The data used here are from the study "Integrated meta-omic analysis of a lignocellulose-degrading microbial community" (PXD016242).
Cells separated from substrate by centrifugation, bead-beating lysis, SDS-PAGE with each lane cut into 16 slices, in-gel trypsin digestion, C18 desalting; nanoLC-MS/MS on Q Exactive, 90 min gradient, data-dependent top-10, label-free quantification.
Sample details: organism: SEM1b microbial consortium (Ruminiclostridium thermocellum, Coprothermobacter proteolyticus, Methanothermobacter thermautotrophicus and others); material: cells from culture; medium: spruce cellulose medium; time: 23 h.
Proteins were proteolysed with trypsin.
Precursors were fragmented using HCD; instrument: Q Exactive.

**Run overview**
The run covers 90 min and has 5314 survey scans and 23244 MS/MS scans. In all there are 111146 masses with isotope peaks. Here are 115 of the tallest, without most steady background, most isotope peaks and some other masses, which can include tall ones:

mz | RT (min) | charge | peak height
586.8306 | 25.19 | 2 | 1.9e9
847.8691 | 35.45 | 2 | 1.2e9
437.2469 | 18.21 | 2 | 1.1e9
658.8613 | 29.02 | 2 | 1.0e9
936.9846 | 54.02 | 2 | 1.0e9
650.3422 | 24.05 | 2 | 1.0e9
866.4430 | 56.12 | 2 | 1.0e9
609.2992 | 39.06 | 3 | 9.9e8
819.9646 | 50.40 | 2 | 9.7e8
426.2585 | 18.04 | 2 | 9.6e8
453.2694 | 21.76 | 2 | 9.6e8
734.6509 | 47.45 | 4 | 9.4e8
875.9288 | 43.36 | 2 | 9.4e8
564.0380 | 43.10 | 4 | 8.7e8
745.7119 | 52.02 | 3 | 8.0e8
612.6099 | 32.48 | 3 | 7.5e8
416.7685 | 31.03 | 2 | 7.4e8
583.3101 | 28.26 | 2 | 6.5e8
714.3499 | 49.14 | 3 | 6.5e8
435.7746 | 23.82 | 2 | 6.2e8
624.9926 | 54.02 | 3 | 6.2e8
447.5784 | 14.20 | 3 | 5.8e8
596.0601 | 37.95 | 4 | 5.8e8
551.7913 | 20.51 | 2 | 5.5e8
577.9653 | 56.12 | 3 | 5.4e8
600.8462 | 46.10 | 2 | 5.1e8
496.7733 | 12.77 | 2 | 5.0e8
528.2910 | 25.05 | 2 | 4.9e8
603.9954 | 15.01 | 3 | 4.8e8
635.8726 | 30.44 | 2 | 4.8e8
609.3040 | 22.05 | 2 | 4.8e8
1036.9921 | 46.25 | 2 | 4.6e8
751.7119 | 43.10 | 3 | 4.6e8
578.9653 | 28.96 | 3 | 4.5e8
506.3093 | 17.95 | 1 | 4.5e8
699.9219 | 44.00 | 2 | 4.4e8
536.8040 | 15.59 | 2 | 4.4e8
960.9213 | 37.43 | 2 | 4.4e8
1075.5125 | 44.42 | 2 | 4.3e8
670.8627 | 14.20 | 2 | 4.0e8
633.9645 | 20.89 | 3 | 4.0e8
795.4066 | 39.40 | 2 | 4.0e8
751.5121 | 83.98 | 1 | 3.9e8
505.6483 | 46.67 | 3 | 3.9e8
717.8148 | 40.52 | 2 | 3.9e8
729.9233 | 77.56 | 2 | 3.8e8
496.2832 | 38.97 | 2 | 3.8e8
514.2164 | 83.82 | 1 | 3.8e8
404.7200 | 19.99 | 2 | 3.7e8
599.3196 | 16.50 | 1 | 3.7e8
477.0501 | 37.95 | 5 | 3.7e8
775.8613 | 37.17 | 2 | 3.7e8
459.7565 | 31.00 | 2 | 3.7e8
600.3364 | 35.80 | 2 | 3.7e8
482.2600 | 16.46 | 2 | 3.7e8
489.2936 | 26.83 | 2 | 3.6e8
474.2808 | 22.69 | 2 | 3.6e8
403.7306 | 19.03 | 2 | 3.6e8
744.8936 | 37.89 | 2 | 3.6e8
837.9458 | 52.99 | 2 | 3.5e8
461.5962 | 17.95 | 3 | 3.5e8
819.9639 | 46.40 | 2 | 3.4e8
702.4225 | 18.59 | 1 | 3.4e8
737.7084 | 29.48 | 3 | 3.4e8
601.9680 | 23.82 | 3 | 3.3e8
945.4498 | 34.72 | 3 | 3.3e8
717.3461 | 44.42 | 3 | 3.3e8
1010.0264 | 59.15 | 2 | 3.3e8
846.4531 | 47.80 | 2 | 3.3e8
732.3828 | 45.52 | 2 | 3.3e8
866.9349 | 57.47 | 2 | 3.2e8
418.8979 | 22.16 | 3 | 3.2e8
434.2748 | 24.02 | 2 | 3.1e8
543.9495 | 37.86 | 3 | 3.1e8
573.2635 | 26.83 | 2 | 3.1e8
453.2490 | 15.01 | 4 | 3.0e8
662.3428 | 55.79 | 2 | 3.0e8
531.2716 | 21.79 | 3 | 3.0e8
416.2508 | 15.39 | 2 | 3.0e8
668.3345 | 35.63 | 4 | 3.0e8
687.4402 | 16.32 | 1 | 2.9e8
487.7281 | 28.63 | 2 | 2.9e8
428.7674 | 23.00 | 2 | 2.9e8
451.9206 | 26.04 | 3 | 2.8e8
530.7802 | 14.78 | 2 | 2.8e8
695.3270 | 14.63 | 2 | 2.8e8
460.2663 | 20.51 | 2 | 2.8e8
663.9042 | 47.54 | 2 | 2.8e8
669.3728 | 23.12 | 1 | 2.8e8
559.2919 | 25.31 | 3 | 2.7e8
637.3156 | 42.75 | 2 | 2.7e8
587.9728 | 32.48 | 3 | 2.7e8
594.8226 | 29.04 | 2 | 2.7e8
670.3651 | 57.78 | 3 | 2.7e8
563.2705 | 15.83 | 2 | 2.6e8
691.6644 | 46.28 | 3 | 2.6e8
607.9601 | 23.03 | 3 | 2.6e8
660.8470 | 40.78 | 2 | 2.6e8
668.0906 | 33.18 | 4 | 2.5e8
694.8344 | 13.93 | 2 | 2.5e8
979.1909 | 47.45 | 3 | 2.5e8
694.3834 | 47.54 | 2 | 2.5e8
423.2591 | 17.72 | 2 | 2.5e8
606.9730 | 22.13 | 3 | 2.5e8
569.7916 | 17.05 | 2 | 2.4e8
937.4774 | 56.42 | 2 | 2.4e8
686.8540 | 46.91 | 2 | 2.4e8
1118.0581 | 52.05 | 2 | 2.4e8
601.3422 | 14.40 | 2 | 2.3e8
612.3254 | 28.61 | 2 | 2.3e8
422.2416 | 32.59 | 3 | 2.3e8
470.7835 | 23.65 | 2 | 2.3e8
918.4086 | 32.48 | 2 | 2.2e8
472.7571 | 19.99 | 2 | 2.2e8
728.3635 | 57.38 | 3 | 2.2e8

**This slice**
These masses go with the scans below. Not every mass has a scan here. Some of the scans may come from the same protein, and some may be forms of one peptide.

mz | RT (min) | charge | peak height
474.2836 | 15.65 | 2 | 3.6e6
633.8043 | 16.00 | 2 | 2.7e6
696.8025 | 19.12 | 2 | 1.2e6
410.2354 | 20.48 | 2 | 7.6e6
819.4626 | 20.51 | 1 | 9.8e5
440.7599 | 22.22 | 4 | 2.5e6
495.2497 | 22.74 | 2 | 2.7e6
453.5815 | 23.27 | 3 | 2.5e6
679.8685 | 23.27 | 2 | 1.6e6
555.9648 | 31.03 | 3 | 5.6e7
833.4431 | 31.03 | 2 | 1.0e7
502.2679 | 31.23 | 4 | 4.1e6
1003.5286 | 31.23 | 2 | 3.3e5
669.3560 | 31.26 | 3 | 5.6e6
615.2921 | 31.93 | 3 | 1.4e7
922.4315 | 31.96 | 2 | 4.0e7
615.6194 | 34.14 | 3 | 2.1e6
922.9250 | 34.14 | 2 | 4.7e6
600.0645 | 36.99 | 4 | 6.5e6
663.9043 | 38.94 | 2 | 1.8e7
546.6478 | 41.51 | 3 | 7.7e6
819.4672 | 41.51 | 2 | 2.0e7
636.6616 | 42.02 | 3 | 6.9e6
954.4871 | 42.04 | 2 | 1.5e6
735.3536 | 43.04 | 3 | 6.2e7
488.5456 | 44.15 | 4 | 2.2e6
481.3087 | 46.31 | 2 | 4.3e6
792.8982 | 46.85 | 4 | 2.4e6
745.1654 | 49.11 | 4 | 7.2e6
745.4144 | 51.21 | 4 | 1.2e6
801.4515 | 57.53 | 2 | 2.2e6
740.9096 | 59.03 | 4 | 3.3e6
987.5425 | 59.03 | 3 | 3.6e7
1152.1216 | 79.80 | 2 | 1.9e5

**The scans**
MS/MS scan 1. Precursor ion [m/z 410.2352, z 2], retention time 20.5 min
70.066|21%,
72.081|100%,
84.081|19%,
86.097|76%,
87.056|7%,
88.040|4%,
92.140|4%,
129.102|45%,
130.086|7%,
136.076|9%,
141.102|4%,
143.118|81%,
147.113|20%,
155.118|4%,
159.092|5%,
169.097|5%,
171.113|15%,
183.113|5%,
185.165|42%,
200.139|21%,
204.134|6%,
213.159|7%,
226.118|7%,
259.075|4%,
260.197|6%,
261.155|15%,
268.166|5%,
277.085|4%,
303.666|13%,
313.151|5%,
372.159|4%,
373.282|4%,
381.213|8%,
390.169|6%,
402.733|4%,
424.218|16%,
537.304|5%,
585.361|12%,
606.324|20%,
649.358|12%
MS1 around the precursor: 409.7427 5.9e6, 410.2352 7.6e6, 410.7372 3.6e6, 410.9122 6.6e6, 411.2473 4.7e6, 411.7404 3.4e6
Annotation: 147.113 (y1), 260.197 (y2), 373.282 (y3), 649.358 (y5), 171.113 (b2), 129.102 (y1-H2O), 130.086 (y1-NH3), 585.361 (y5-CH4SO), 143.118 (a2), 259.075 (EM[Oxidation]-H2O internal), 277.085 (EM[Oxidation] internal), 372.159 (EM[Oxidation]L-H2O internal), 390.169 (EM[Oxidation]L internal), 72.081 (immonium V), 84.081 (immonium K-NH3), 86.097 (immonium L/I)
Interpretation: AVEM[Oxidation]LLK
ID confidence: strong

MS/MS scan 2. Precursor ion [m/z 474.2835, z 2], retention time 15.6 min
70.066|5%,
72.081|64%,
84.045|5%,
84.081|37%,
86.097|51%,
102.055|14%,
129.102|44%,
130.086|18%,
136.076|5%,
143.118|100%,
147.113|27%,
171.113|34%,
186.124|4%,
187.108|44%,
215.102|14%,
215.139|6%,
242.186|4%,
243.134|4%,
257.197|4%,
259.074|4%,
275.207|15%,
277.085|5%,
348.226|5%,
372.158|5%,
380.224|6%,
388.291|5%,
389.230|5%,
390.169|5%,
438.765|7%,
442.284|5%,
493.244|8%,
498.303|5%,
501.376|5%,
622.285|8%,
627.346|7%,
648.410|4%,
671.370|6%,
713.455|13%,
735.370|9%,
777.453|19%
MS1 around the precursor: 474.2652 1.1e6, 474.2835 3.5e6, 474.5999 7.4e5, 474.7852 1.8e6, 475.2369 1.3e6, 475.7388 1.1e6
Against scan 1, this peptide measures about 128.10 Da heavier. Shared peaks include that scan's b2 and y1. Moved by the same mass: that scan's y2 to 388.291 (y3 here), y3 to 501.376 (y4 here), y5 to 777.453 (y6 here).
Annotation: 147.113 (y1), 275.207 (y2), 388.291 (y3), 501.376 (y4), 648.410 (y5), 777.453 (y6), 389.230 (y6++), 438.765 (y7++), 171.113 (b2), 129.102 (y1-H2O), 130.086 (y1-NH3), 257.197 (y2-H2O), 713.455 (y6-CH4SO), 380.224 (y6-H2O++), 143.118 (a2), 442.284 (parent-CH4SO++), 242.186 (LK internal), 259.074 (EM[Oxidation]-H2O internal), 277.085 (EM[Oxidation] internal), 372.158 (EM[Oxidation]L-H2O internal), 390.169 (EM[Oxidation]L internal), 72.081 (immonium V), 84.045 (immonium E-H2O), 84.081 (immonium K-NH3), 86.097 (immonium L/I), 102.055 (immonium E)
Interpretation: AVEM[Oxidation]LLKK
ID confidence: very strong

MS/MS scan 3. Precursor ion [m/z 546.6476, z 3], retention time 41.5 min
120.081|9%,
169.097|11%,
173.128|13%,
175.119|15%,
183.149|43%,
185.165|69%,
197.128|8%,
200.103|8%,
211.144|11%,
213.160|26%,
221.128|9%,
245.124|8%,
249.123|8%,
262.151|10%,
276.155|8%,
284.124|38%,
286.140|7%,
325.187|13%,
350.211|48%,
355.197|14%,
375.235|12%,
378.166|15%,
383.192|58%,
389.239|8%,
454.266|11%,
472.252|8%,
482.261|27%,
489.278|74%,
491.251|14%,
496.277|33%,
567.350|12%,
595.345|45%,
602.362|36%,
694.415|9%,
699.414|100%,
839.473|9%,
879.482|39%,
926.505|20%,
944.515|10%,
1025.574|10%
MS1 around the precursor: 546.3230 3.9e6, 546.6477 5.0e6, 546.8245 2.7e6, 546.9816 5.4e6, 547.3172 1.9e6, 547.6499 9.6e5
Annotation: 175.119 (y1), 262.151 (y2), 375.235 (y3), 489.278 (y4), 602.362 (y5), 699.414 (y6), 350.211 (y6++), 944.515 (y9), 197.128 (b2), 383.192 (b4), 482.261 (b5), 595.345 (b6), 694.415 (b7), 245.124 (y2-NH3), 472.252 (y4-NH3), 839.473 (y8-H2O), 926.505 (y9-H2O), 1025.574 (y10-H2O), 355.197 (a4), 454.266 (a5), 567.350 (a6), 169.097 (PA internal), 183.149 (PI-CO internal), 185.165 (VI-CO internal), 211.144 (PI internal), 213.160 (VI internal), 284.124 (PAD internal), 286.140 (ADV internal), 325.187 (PIN internal), 496.277 (PADVI internal)
Interpretation: VPADVIVSGTPINISR
ID confidence: very strong

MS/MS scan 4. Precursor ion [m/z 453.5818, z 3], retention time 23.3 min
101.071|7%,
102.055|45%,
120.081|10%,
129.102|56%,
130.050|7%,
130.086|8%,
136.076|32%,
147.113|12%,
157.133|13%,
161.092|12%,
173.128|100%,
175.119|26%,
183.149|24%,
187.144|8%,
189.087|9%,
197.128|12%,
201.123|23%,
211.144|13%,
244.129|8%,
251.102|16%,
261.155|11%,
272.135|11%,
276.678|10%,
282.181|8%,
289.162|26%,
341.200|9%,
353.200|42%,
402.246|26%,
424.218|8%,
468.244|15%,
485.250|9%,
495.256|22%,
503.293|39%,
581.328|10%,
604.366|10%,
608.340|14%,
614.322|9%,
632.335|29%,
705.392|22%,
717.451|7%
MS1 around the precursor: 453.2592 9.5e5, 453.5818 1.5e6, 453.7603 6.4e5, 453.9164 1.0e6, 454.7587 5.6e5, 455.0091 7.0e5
Annotation: 175.119 (y1), 289.162 (y2), 402.246 (y3), 503.293 (y4), 632.335 (y5), 272.135 (y2-NH3), 614.322 (y5-H2O), 468.244 (b4-NH3), 581.328 (b5-NH3), 101.071 (a1), 102.055 (immonium E)
Interpretation: QIKDLEETLNR
ID confidence: very strong

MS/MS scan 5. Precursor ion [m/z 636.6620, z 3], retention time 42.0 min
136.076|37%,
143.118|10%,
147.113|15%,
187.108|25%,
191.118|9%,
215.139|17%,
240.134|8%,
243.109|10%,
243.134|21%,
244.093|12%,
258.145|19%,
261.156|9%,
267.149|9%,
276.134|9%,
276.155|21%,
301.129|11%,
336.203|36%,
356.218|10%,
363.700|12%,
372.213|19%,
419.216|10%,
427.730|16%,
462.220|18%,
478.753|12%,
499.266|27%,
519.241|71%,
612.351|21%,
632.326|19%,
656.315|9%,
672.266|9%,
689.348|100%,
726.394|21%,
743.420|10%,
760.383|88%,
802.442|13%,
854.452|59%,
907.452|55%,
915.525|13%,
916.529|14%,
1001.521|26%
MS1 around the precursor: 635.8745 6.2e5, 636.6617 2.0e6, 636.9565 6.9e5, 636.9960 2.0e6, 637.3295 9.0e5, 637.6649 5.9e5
Annotation: 147.113 (y1), 276.155 (y2), 462.220 (y4), 519.241 (y5), 632.326 (y6), 689.348 (y7), 760.383 (y8), 907.452 (y9), 336.203 (b3), 499.266 (b4), 612.351 (b5), 726.394 (b6), 363.700 (b6++), 854.452 (b7), 427.730 (b7++), 1001.521 (b8), 258.145 (y2-H2O), 419.216 (b7-NH3++), 243.109 (NQ internal), 244.093 (GGE internal), 276.134 (QF internal), 301.129 (HY internal), 136.076 (immonium Y)
Interpretation: VVHYINQFFAGIGGEEK
ID confidence: very strong

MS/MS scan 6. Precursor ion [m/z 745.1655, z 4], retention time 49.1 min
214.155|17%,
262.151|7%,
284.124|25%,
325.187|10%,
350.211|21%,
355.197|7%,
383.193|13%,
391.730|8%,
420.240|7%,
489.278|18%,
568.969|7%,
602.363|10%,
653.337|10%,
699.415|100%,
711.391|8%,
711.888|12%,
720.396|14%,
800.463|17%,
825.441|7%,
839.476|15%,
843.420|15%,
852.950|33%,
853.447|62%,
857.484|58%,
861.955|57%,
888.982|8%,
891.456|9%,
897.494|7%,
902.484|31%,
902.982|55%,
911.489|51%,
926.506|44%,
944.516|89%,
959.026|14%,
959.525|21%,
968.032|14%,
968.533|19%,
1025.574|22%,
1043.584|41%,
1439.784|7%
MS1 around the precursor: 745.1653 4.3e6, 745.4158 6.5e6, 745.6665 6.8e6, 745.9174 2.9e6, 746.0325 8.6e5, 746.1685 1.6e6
Compared with scan 3, this peptide measures about 1339.71 Da heavier. The peaks in common include scan 3's y2, y4, y5, y6, y6++ and y9.
Annotation: 262.151 (y2), 489.278 (y4), 602.363 (y5), 699.415 (y6), 350.211 (y6++), 800.463 (y7), 857.484 (y8), 944.516 (y9), 1043.584 (y10), 1439.784 (b12), 720.396 (b12++), 861.955 (b15++), 911.489 (b16++), 968.032 (b17++), 391.730 (y7-H2O++), 839.476 (y8-H2O), 420.240 (y8-H2O++), 926.506 (y9-H2O), 1025.574 (y10-H2O), 355.197 (b6-H2O++), 711.391 (b12-H2O++), 711.888 (b12-NH3++), 852.950 (b15-H2O++), 853.447 (b15-NH3++), 902.484 (b16-H2O++), 902.982 (b16-NH3++), 959.026 (b17-H2O++), 959.525 (b17-NH3++), 214.155 (a2), 284.124 (PAD internal), 325.187 (PIN internal), 383.193 (VPAD internal), 968.533 (b17++ 13C)
Interpretation: QIKDLEETLNRVPADVIVSGTPINISR
ID confidence: strong

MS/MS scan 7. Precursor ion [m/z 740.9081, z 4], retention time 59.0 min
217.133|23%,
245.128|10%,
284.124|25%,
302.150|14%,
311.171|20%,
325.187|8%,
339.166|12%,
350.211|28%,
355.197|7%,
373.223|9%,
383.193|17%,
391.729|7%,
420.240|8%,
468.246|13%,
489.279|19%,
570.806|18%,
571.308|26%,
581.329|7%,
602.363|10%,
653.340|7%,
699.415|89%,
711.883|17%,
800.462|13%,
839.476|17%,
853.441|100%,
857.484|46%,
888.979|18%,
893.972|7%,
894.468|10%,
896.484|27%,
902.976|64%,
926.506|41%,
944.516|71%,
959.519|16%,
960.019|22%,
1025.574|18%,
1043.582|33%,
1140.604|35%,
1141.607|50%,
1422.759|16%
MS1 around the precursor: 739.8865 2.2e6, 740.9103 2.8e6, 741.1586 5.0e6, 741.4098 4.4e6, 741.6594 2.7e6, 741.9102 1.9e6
Against scan 6, the neutral mass is about 17.03 Da lighter. Recurring here: scan 6's y4, y5, y6, y6++, y7, y8, y9 and y10. Moved by the same mass, divided by the ion's charge: that scan's b12 to 1422.759, b12++ to 711.883, b15++ to 853.441, b16++ to 902.976, b17++ to 959.519.
Annotation: 489.279 (y4), 602.363 (y5), 699.415 (y6), 350.211 (y6++), 800.462 (y7), 857.484 (y8), 944.516 (y9), 1043.582 (y10), 468.246 (b4), 581.329 (b5), 1422.759 (b12), 711.883 (b12++), 853.441 (b15++), 902.976 (b16++), 959.519 (b17++), 391.729 (y7-H2O++), 839.476 (y8-H2O), 420.240 (y8-H2O++), 926.506 (y9-H2O), 1025.574 (y10-H2O), 653.340 (b11-H2O++), 893.972 (b16-H2O++), 894.468 (b16-NH3++), 284.124 (PAD internal), 325.187 (PIN internal), 383.193 (VPAD internal), 960.019 (b17++ 13C)
Interpretation: [Gln->pyro-Glu]-QIKDLEETLNRVPADVIVSGTPINISR
ID confidence: strong

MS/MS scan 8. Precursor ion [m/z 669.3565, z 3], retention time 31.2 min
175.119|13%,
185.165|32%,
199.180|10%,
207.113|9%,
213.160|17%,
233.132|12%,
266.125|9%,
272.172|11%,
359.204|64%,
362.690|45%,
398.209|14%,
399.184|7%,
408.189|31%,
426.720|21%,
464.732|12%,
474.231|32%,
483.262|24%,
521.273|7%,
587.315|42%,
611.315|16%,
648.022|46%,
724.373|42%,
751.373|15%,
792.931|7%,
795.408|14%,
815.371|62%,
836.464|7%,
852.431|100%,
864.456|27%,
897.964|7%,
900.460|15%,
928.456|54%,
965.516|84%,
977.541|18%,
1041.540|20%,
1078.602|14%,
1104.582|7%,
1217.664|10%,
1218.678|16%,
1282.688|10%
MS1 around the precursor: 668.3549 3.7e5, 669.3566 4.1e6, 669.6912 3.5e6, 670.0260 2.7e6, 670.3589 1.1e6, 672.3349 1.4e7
Annotation: 175.119 (y1), 272.172 (y2), 359.204 (y3), 474.231 (y4), 587.315 (y5), 724.373 (y6), 362.690 (y6++), 795.408 (y7), 398.209 (y7++), 852.431 (y8), 426.720 (y8++), 965.516 (y9), 483.262 (y9++), 1078.602 (y10), 266.125 (GAH internal)
Interpretation: KPLEEGLC[Carbamidomethyl]IIGAHIDSPR with an M+1 precursor
ID confidence: very strong

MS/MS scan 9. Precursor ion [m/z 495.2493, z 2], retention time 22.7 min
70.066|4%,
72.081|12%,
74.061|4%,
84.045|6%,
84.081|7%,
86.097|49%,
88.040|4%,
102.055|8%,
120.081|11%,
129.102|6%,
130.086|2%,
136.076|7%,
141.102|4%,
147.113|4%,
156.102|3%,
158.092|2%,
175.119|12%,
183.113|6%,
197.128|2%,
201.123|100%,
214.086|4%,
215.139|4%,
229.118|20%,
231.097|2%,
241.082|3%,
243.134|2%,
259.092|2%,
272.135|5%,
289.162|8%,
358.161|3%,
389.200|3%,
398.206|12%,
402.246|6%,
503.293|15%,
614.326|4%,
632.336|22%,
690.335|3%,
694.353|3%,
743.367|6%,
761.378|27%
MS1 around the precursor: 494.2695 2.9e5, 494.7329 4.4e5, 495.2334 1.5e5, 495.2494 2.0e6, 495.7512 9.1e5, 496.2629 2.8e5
Relative to scan 4, the neutral mass is about 369.24 Da lighter. Shared peaks include that scan's y1, y2, y3, y4 and y5.
Annotation: 175.119 (y1), 289.162 (y2), 402.246 (y3), 503.293 (y4), 632.336 (y5), 761.378 (y6), 229.118 (b2), 358.161 (b3), 158.092 (y1-NH3), 272.135 (y2-NH3), 614.326 (y5-H2O), 743.367 (y6-H2O), 88.040 (a1), 201.123 (a2), 197.128 (TL-H2O internal), 215.139 (TL internal), 231.097 (ET internal), 241.082 (EE-H2O internal), 243.134 (LE internal), 259.092 (EE internal), 74.061 (immonium T), 84.045 (immonium E-H2O), 86.097 (immonium L/I), 102.055 (immonium E)
Interpretation: DLEETLNR
ID confidence: strong

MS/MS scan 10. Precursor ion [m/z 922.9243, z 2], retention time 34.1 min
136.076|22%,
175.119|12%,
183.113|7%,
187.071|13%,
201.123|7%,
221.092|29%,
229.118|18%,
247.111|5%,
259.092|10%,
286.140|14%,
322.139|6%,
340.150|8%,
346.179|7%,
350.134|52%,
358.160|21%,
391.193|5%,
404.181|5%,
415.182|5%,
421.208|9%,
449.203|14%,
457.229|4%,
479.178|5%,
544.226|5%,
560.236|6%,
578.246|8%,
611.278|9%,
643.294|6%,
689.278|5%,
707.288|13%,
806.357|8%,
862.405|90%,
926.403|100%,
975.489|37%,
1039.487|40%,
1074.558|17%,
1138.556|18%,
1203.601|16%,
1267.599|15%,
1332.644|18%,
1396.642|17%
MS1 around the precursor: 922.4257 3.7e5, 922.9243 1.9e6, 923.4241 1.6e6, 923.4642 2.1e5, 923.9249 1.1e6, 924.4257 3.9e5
Annotation: 175.119 (y1), 391.193 (y3), 611.278 (y5), 926.403 (y8), 1039.487 (y9), 1138.556 (y10), 1267.599 (y11), 1396.642 (y12), 221.092 (b2), 350.134 (b3), 449.203 (b4), 578.246 (b5), 707.288 (b6), 806.357 (b7), 862.405 (y8-CH4SO), 975.489 (y9-CH4SO), 1074.558 (y10-CH4SO), 1203.601 (y11-CH4SO), 1332.644 (y12-CH4SO), 560.236 (b5-H2O), 689.278 (b6-H2O), 322.139 (a3), 421.208 (a4), 187.071 (GQ[Deamidated] internal), 201.123 (Q[Deamidated]V-CO internal), 229.118 (Q[Deamidated]V internal), 259.092 (EE internal), 286.140 (GQ[Deamidated]V internal), 340.150 (Q[Deamidated]VE-H2O internal), 358.160 (Q[Deamidated]VE internal), 415.182 (GQ[Deamidated]VE internal), 457.229 (VEEV internal), 136.076 (immonium Y)
Interpretation: YGQ[Deamidated]VEEVLPAM[Oxidation]GYSER
ID confidence: very strong

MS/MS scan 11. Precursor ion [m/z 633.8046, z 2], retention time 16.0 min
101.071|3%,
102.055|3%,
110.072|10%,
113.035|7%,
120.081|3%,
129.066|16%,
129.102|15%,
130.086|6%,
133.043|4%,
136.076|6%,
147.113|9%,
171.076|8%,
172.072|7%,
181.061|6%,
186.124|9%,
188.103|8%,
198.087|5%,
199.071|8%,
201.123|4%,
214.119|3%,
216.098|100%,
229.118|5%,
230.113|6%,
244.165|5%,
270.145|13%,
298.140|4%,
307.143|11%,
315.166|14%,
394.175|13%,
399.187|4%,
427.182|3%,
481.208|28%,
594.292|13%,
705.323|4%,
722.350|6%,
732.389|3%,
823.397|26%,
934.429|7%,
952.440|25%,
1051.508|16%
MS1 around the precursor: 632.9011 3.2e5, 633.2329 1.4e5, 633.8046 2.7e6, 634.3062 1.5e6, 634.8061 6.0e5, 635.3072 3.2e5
Annotation: none
Interpretation: not identified

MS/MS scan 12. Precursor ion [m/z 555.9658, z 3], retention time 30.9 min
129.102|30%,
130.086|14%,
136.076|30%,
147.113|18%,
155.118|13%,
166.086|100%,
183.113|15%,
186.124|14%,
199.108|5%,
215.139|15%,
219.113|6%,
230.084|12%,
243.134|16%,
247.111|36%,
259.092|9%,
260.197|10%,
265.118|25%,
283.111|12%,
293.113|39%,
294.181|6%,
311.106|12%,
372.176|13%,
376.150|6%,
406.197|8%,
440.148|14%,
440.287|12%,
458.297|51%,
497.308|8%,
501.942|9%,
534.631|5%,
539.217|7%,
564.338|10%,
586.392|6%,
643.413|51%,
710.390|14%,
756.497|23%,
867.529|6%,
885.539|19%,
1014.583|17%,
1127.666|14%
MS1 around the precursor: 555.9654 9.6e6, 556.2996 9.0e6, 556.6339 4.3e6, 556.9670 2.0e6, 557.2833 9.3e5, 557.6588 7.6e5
Annotation: 147.113 (y1), 260.197 (y2), 458.297 (y4), 586.392 (y5), 643.413 (y6), 756.497 (y7), 885.539 (y8), 1014.583 (y9), 1127.666 (y10), 564.338 (y10++), 710.390 (y12++), 247.111 (b2), 539.217 (b4), 129.102 (y1-H2O), 130.086 (y1-NH3), 440.287 (y4-H2O), 867.529 (y8-H2O), 183.113 (b2-CH4SO), 534.631 (parent-CH4SO+++), 186.124 (GK internal), 199.108 (PT internal), 215.139 (TL internal), 243.134 (EL internal), 259.092 (EE internal), 265.118 (YE-CO internal), 283.111 (M[Oxidation]Y-CO internal), 293.113 (YE internal), 311.106 (M[Oxidation]Y internal), 372.176 (ELE internal), 406.197 (YEL internal), 440.148 (M[Oxidation]YE internal), 136.076 (immonium Y)
Interpretation: VM[Oxidation]YELEEIGKPTLK
ID confidence: very strong

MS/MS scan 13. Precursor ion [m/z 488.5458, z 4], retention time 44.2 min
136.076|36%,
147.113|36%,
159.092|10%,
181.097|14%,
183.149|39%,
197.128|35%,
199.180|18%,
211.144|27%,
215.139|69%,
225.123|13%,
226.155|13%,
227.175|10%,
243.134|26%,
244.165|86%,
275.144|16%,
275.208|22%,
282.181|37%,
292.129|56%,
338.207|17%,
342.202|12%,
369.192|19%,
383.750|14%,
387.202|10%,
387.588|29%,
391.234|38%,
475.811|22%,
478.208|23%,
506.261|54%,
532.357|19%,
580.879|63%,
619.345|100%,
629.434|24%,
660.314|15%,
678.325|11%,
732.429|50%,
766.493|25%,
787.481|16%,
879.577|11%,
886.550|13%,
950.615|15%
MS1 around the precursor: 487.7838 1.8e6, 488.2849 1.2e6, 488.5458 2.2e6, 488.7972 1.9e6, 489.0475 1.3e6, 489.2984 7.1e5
Annotation: 147.113 (y1), 629.434 (y6), 766.493 (y7), 383.750 (y7++), 879.577 (y8), 950.615 (y9), 475.811 (y9++), 532.357 (y10++), 580.879 (y11++), 387.588 (y11+++), 292.129 (b2), 478.208 (b3), 678.325 (b5), 660.314 (b5-H2O), 282.181 (PLA internal), 369.192 (WVT-H2O internal), 387.202 (WVT internal), 136.076 (immonium Y), 159.092 (immonium W)
Interpretation: YQWVTLPLALHGVIAK[Methyl]K
ID confidence: weak

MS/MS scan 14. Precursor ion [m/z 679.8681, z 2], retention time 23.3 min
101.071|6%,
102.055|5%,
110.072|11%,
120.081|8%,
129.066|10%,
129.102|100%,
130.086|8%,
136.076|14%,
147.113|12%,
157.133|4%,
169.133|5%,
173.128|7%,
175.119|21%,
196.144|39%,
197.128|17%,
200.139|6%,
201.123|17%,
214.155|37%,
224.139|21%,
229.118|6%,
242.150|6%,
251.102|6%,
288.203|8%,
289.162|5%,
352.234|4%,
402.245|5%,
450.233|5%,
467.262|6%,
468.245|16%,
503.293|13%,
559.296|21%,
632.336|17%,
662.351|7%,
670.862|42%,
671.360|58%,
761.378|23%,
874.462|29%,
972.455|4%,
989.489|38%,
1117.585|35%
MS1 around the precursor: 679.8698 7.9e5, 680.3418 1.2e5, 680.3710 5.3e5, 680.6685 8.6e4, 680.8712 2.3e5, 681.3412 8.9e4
The same neutral mass as scan 4, in a different charge state and at about the same time. The peaks in common include scan 4's y1, y2, y3, y4 and y5.
Annotation: 175.119 (y1), 289.162 (y2), 402.245 (y3), 503.293 (y4), 632.336 (y5), 761.378 (y6), 874.462 (y7), 989.489 (y8), 1117.585 (y9), 559.296 (y9++), 242.150 (b2), 972.455 (y8-NH3), 224.139 (b2-H2O), 352.234 (b3-H2O), 467.262 (b4-H2O), 468.245 (b4-NH3), 101.071 (a1), 214.155 (a2), 670.862 (parent-H2O++), 671.360 (parent-NH3++), 201.123 (DL-CO internal), 229.118 (DL internal), 102.055 (immonium E)
Interpretation: QIKDLEETLNR
ID confidence: very strong

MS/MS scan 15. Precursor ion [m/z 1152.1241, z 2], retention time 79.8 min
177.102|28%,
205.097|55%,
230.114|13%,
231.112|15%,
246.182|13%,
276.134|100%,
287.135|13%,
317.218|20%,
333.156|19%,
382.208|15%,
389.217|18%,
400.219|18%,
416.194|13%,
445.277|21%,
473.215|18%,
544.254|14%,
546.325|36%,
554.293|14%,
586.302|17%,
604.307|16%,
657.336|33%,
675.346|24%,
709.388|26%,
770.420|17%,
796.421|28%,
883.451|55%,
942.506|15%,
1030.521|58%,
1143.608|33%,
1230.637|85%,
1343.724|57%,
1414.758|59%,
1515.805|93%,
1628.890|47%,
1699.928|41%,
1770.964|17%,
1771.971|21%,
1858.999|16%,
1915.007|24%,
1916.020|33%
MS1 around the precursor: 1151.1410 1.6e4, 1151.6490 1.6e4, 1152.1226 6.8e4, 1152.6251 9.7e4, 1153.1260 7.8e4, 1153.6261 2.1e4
Annotation: none
Interpretation: unassigned

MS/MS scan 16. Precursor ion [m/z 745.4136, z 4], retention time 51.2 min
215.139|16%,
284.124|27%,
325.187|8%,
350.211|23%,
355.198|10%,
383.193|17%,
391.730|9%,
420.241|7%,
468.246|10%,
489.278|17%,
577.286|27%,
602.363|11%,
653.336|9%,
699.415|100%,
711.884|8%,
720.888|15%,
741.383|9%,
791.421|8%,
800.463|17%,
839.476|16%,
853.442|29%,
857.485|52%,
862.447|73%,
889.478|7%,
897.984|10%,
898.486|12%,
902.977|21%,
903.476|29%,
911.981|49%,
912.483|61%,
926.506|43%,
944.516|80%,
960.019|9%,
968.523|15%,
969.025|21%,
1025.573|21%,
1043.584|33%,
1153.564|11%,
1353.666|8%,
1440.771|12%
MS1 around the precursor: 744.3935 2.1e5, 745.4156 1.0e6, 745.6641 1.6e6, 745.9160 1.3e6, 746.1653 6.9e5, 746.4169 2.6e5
Annotation: 489.278 (y4), 602.363 (y5), 699.415 (y6), 350.211 (y6++), 800.463 (y7), 857.485 (y8), 944.516 (y9), 1043.584 (y10), 1440.771 (b12), 720.888 (b12++), 862.447 (b15++), 911.981 (b16++), 968.523 (b17++), 391.730 (y7-H2O++), 839.476 (y8-H2O), 420.241 (y8-H2O++), 926.506 (y9-H2O), 1025.573 (y10-H2O), 468.246 (b4-NH3), 355.198 (b6-H2O++), 711.884 (b12-H2O++), 853.442 (b15-H2O++), 902.977 (b16-H2O++), 903.476 (b16-NH3++), 960.019 (b17-NH3++), 215.139 (TL internal), 284.124 (PAD internal), 325.187 (PIN internal), 383.193 (VPAD internal), 912.483 (b16++ 13C), 969.025 (b17++ 13C)
Interpretation: QIKDLEETLN[Deamidated]RVPADVIVSGTPINISR
ID confidence: weak
Alternative assignments: Q[Deamidated]IKDLEETLNRVPADVIVSGTPINISR (very weak)

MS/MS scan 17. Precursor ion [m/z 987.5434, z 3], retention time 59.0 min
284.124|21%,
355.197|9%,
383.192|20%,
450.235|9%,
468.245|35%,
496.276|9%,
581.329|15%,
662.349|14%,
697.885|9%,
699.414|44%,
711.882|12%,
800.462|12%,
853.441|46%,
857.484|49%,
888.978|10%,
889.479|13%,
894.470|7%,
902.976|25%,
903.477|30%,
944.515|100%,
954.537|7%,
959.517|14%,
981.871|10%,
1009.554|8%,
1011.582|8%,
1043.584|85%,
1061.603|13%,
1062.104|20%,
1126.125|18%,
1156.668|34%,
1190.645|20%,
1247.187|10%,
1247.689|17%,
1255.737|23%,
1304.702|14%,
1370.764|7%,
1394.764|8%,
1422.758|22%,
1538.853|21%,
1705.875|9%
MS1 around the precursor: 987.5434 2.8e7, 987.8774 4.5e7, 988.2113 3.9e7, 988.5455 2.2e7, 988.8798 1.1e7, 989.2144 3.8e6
Same neutral mass as scan 7, at another charge and at about the same time. Shared peaks include scan 7's b15++, b16++, b17++, y6, y7, y8, y9 and y10.
Annotation: 699.414 (y6), 800.462 (y7), 857.484 (y8), 944.515 (y9), 1043.584 (y10), 1156.668 (y11), 1255.737 (y12), 1370.764 (y13), 1538.853 (y15), 954.537 (y18++), 1061.603 (y20++), 1126.125 (y21++), 1190.645 (y22++), 1247.187 (y23++), 1304.702 (y24++), 468.245 (b4), 581.329 (b5), 662.349 (b11++), 1422.758 (b12), 711.882 (b12++), 1705.875 (b15), 853.441 (b15++), 902.976 (b16++), 959.517 (b17++), 450.235 (b4-H2O), 894.470 (b16-NH3++), 1394.764 (a12), 981.871 (parent-NH3+++), 284.124 (PAD internal), 383.192 (VPAD internal), 496.276 (PADVI internal), 903.477 (b16++ 13C), 1062.104 (y20++ 13C), 1247.689 (y23++ 13C)
Interpretation: [Gln->pyro-Glu]-QIKDLEETLNRVPADVIVSGTPINISR
ID confidence: very strong

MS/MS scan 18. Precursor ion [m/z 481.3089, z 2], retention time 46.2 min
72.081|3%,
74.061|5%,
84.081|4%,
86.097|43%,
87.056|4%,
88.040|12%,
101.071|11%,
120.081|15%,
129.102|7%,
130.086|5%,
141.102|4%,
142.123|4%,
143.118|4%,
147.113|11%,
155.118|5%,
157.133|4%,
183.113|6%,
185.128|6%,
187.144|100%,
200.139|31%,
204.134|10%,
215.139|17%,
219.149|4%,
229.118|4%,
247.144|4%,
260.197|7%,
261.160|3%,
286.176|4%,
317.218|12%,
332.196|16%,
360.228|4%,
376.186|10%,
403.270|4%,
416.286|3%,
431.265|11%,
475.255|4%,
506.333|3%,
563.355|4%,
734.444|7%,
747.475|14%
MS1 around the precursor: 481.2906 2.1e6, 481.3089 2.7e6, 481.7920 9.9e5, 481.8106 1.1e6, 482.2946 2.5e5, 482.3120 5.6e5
Annotation: 147.113 (y1), 204.134 (y2), 317.218 (y3), 416.286 (y4), 563.355 (y5), 747.475 (y7), 215.139 (b2), 286.176 (b3), 129.102 (y1-H2O), 130.086 (y1-NH3), 74.061 (a1), 187.144 (a2), 157.133 (IA-CO internal), 185.128 (IA internal), 219.149 (FV-CO internal), 247.144 (FV internal), 261.160 (LF internal), 332.196 (ALF internal), 360.228 (LFV internal), 431.265 (ALFV internal), 72.081 (immonium V), 84.081 (immonium K-NH3), 86.097 (immonium L/I), 120.081 (immonium F)
Interpretation: TIALFVIGK
ID confidence: very strong

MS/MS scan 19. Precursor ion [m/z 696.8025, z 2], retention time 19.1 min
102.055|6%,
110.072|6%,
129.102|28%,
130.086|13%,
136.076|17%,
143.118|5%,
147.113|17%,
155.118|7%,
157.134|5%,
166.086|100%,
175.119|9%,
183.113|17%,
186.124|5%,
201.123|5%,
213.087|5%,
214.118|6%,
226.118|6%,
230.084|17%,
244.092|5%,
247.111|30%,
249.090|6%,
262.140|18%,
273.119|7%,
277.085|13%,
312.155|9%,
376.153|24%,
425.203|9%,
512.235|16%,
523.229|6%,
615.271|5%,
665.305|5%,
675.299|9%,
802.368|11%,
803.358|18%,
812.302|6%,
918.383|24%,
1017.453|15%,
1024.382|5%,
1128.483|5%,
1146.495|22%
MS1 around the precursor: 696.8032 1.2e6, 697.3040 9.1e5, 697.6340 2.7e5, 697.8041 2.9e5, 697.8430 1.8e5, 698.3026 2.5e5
Annotation: none
Interpretation: not identified

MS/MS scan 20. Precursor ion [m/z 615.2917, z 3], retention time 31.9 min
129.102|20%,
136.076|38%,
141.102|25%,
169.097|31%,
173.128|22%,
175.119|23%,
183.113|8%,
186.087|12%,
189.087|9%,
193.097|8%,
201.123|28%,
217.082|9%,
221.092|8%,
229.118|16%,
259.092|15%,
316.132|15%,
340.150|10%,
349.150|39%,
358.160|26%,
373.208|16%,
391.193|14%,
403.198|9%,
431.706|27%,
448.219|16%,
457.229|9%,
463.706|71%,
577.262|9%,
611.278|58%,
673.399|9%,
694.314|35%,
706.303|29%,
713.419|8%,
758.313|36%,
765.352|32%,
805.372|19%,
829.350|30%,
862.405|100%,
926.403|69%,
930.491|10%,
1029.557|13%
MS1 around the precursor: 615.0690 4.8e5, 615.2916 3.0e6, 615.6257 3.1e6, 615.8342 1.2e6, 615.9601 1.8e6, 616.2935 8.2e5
Against scan 10, the neutral mass is about 0.98 Da lighter. Shared peaks include that scan's b2, y1, y3, y5 and y8. Moved by the same mass: scan 10's b3 to 349.150, b4 to 448.219, b5 to 577.262, b6 to 706.303, b7 to 805.372.
Annotation: 175.119 (y1), 391.193 (y3), 611.278 (y5), 758.313 (y6), 829.350 (y7), 926.403 (y8), 463.706 (y8++), 221.092 (b2), 349.150 (b3), 448.219 (b4), 577.262 (b5), 706.303 (b6), 805.372 (b7), 694.314 (y6-CH4SO), 765.352 (y7-CH4SO), 862.405 (y8-CH4SO), 431.706 (y8-CH4SO++), 193.097 (a2), 141.102 (PA-CO internal), 169.097 (PA internal), 186.087 (GQ internal), 189.087 (SE-CO internal), 201.123 (VE-CO internal), 217.082 (SE internal), 229.118 (VE internal), 259.092 (EE internal), 316.132 (PAM[Oxidation] internal), 340.150 (VEE-H2O internal), 358.160 (VEE internal), 457.229 (VEEV internal), 136.076 (immonium Y)
Interpretation: YGQVEEVLPAM[Oxidation]GYSER
ID confidence: very strong

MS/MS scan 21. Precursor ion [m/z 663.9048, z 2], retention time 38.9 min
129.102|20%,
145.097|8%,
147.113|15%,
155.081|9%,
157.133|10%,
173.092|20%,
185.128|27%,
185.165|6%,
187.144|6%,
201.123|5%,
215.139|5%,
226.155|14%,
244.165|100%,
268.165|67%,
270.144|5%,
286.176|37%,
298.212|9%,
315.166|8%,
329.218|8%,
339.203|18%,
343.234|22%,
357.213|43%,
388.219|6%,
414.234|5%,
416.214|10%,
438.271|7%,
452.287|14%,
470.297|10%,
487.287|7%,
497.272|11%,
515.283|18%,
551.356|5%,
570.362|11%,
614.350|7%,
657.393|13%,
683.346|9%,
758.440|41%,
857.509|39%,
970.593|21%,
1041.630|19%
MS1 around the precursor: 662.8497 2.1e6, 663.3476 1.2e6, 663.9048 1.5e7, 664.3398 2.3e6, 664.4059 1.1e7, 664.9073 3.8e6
Annotation: 147.113 (y1), 244.165 (y2), 343.234 (y3), 570.362 (y6), 657.393 (y7), 758.440 (y8), 857.509 (y9), 970.593 (y10), 1041.630 (y11), 173.092 (b2), 286.176 (b3), 357.213 (b4), 470.297 (b5), 129.102 (y1-H2O), 226.155 (y2-H2O), 155.081 (b2-H2O), 268.165 (b3-H2O), 339.203 (b4-H2O), 452.287 (b5-H2O), 551.356 (b6-H2O), 145.097 (a2), 329.218 (a4), 157.133 (IA-CO internal), 185.128 (IA internal), 187.144 (TI-CO internal), 201.123 (VT internal), 215.139 (TI internal), 298.212 (IAI internal), 315.166 (SGGI internal)
Interpretation: ATIAIVTSGGIVPK
ID confidence: very strong

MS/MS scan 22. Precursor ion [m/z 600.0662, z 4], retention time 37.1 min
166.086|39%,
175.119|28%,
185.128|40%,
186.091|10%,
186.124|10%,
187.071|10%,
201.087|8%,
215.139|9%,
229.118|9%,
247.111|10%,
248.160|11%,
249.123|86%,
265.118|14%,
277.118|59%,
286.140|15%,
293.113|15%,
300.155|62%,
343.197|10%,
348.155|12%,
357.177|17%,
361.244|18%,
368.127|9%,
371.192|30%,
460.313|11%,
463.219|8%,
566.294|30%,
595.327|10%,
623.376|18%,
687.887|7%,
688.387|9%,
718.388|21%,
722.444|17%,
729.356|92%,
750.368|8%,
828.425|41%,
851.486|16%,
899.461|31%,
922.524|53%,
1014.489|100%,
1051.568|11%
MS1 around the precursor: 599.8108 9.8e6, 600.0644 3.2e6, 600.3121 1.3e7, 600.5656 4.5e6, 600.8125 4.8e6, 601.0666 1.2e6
Annotation: 750.368 (y6), 595.327 (y10++), 687.887 (y12++), 247.111 (b2), 688.387 (y12++ 13C)
Interpretation: VM[Oxidation]YELEEIGKPTLKDVIM[Oxidation]EK
ID confidence: weak
Probably mixed in: FEAEVYVLTK (2+), giving 248.160 (y2), 277.118 (b2), 348.155 (b3), 361.244 (y3), 460.313 (y4), 623.376 (y5), 722.444 (y6), 851.486 (y7), 922.524 (y8), 1051.568 (y9)

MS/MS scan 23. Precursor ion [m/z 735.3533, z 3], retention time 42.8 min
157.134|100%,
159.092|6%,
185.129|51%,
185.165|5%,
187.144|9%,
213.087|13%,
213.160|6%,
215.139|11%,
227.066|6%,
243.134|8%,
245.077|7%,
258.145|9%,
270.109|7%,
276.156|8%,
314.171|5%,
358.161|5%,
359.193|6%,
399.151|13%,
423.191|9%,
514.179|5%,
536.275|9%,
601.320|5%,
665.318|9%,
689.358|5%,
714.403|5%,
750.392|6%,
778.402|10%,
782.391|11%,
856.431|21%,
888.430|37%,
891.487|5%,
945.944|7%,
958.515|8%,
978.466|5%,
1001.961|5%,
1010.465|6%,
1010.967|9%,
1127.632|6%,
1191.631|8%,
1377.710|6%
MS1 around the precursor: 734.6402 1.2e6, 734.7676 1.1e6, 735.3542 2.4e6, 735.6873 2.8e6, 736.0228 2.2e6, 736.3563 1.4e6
Annotation: none
Interpretation: no confident match

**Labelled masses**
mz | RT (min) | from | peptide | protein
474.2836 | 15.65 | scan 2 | AVEM[Oxidation]LLKK | Glycine reductase (A0A1H3A0K6)
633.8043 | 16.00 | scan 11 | not assigned | -
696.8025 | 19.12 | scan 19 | not assigned | -
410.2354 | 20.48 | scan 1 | AVEM[Oxidation]LLK | Glycine reductase (A0A1H3A0K6)
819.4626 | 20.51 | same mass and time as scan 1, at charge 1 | AVEM[Oxidation]LLK | Glycine reductase (A0A1H3A0K6)
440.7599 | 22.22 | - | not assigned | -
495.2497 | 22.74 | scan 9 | DLEETLNR | CobW/HypB/UreG nucleotide-binding domain-containing protein (B5Y9F3)
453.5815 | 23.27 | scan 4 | QIKDLEETLNR | CobW/HypB/UreG nucleotide-binding domain-containing protein (B5Y9F3)
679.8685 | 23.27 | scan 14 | QIKDLEETLNR | CobW/HypB/UreG nucleotide-binding domain-containing protein (B5Y9F3)
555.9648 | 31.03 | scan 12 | VM[Oxidation]YELEEIGKPTLK | CobW/HypB/UreG nucleotide-binding domain-containing protein (B5Y9F3)
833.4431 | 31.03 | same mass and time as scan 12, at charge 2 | VM[Oxidation]YELEEIGKPTLK | CobW/HypB/UreG nucleotide-binding domain-containing protein (B5Y9F3)
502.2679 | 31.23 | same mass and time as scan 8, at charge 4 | KPLEEGLC[Carbamidomethyl]IIGAHIDSPR with an M+1 precursor | M18 family aminopeptidase (U4QBN8)
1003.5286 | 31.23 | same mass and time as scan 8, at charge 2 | KPLEEGLC[Carbamidomethyl]IIGAHIDSPR with an M+1 precursor | M18 family aminopeptidase (U4QBN8)
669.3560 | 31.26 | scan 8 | KPLEEGLC[Carbamidomethyl]IIGAHIDSPR with an M+1 precursor | M18 family aminopeptidase (U4QBN8)
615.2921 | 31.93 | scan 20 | YGQVEEVLPAM[Oxidation]GYSER | CobW/HypB/UreG nucleotide-binding domain-containing protein (B5Y9F3)
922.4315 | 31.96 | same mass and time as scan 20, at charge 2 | YGQVEEVLPAM[Oxidation]GYSER | CobW/HypB/UreG nucleotide-binding domain-containing protein (B5Y9F3)
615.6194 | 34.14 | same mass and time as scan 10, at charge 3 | YGQ[Deamidated]VEEVLPAM[Oxidation]GYSER | CobW/HypB/UreG nucleotide-binding domain-containing protein (B5Y9F3)
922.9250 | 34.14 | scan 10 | YGQ[Deamidated]VEEVLPAM[Oxidation]GYSER | CobW/HypB/UreG nucleotide-binding domain-containing protein (B5Y9F3)
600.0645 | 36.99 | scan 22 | VM[Oxidation]YELEEIGKPTLKDVIM[Oxidation]EK (uncertain) | CobW/HypB/UreG nucleotide-binding domain-containing protein (B5Y9F3), if the peptide is right
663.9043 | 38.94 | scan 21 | ATIAIVTSGGIVPK | Glycine reductase (A0A1H3A0K6)
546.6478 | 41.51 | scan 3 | VPADVIVSGTPINISR | CobW/HypB/UreG nucleotide-binding domain-containing protein (B5Y9F3)
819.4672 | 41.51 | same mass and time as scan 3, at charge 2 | VPADVIVSGTPINISR | CobW/HypB/UreG nucleotide-binding domain-containing protein (B5Y9F3)
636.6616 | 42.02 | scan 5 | VVHYINQFFAGIGGEEK | Glycine reductase (A0A1H3A0K6)
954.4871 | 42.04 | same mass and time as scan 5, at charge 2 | VVHYINQFFAGIGGEEK | Glycine reductase (A0A1H3A0K6)
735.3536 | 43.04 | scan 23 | not assigned | -
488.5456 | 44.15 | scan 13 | YQWVTLPLALHGVIAK[Methyl]K (only a guess) | M18 family aminopeptidase (U4QBN8), if the peptide is right
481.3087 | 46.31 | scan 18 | TIALFVIGK | M18 family aminopeptidase (U4QBN8)
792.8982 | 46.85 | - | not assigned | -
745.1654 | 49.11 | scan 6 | QIKDLEETLNRVPADVIVSGTPINISR | CobW/HypB/UreG nucleotide-binding domain-containing protein (B5Y9F3)
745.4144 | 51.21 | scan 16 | QIKDLEETLN[Deamidated]RVPADVIVSGTPINISR (only a guess) | CobW/HypB/UreG nucleotide-binding domain-containing protein (B5Y9F3), if the peptide is right
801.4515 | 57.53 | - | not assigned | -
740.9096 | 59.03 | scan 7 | [Gln->pyro-Glu]-QIKDLEETLNRVPADVIVSGTPINISR | CobW/HypB/UreG nucleotide-binding domain-containing protein (B5Y9F3)
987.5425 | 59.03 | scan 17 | [Gln->pyro-Glu]-QIKDLEETLNRVPADVIVSGTPINISR | CobW/HypB/UreG nucleotide-binding domain-containing protein (B5Y9F3)
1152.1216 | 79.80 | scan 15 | not assigned | -

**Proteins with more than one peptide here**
- Scans 1, 2, 5 and 21: 4 peptides of Glycine reductase (SAMN05660923_01936, A0A1H3A0K6, Tepidimicrobium xylanilyticum). These scans cover residues 6-22, 191-198 and 228-241 of its 349 residues.
- Scans 3, 4, 6, 7, 9, 10, 12, 14, 17 and 20: 6 peptides of CobW/HypB/UreG nucleotide-binding domain-containing protein (COPRO5265_1089, B5Y9F3, Coprothermobacter proteolyticus). These scans cover residues 363-405 and 416-429 of its 438 residues. Scans 16 and 22 may belong here too.
- Scans 8 and 18: 2 peptides of M18 family aminopeptidase (TEPIRE1_0155, U4QBN8, Tepidanaerobacter acetatoxydans). These scans cover residues 88-114 of its 280 residues. Scan 13 may belong here too.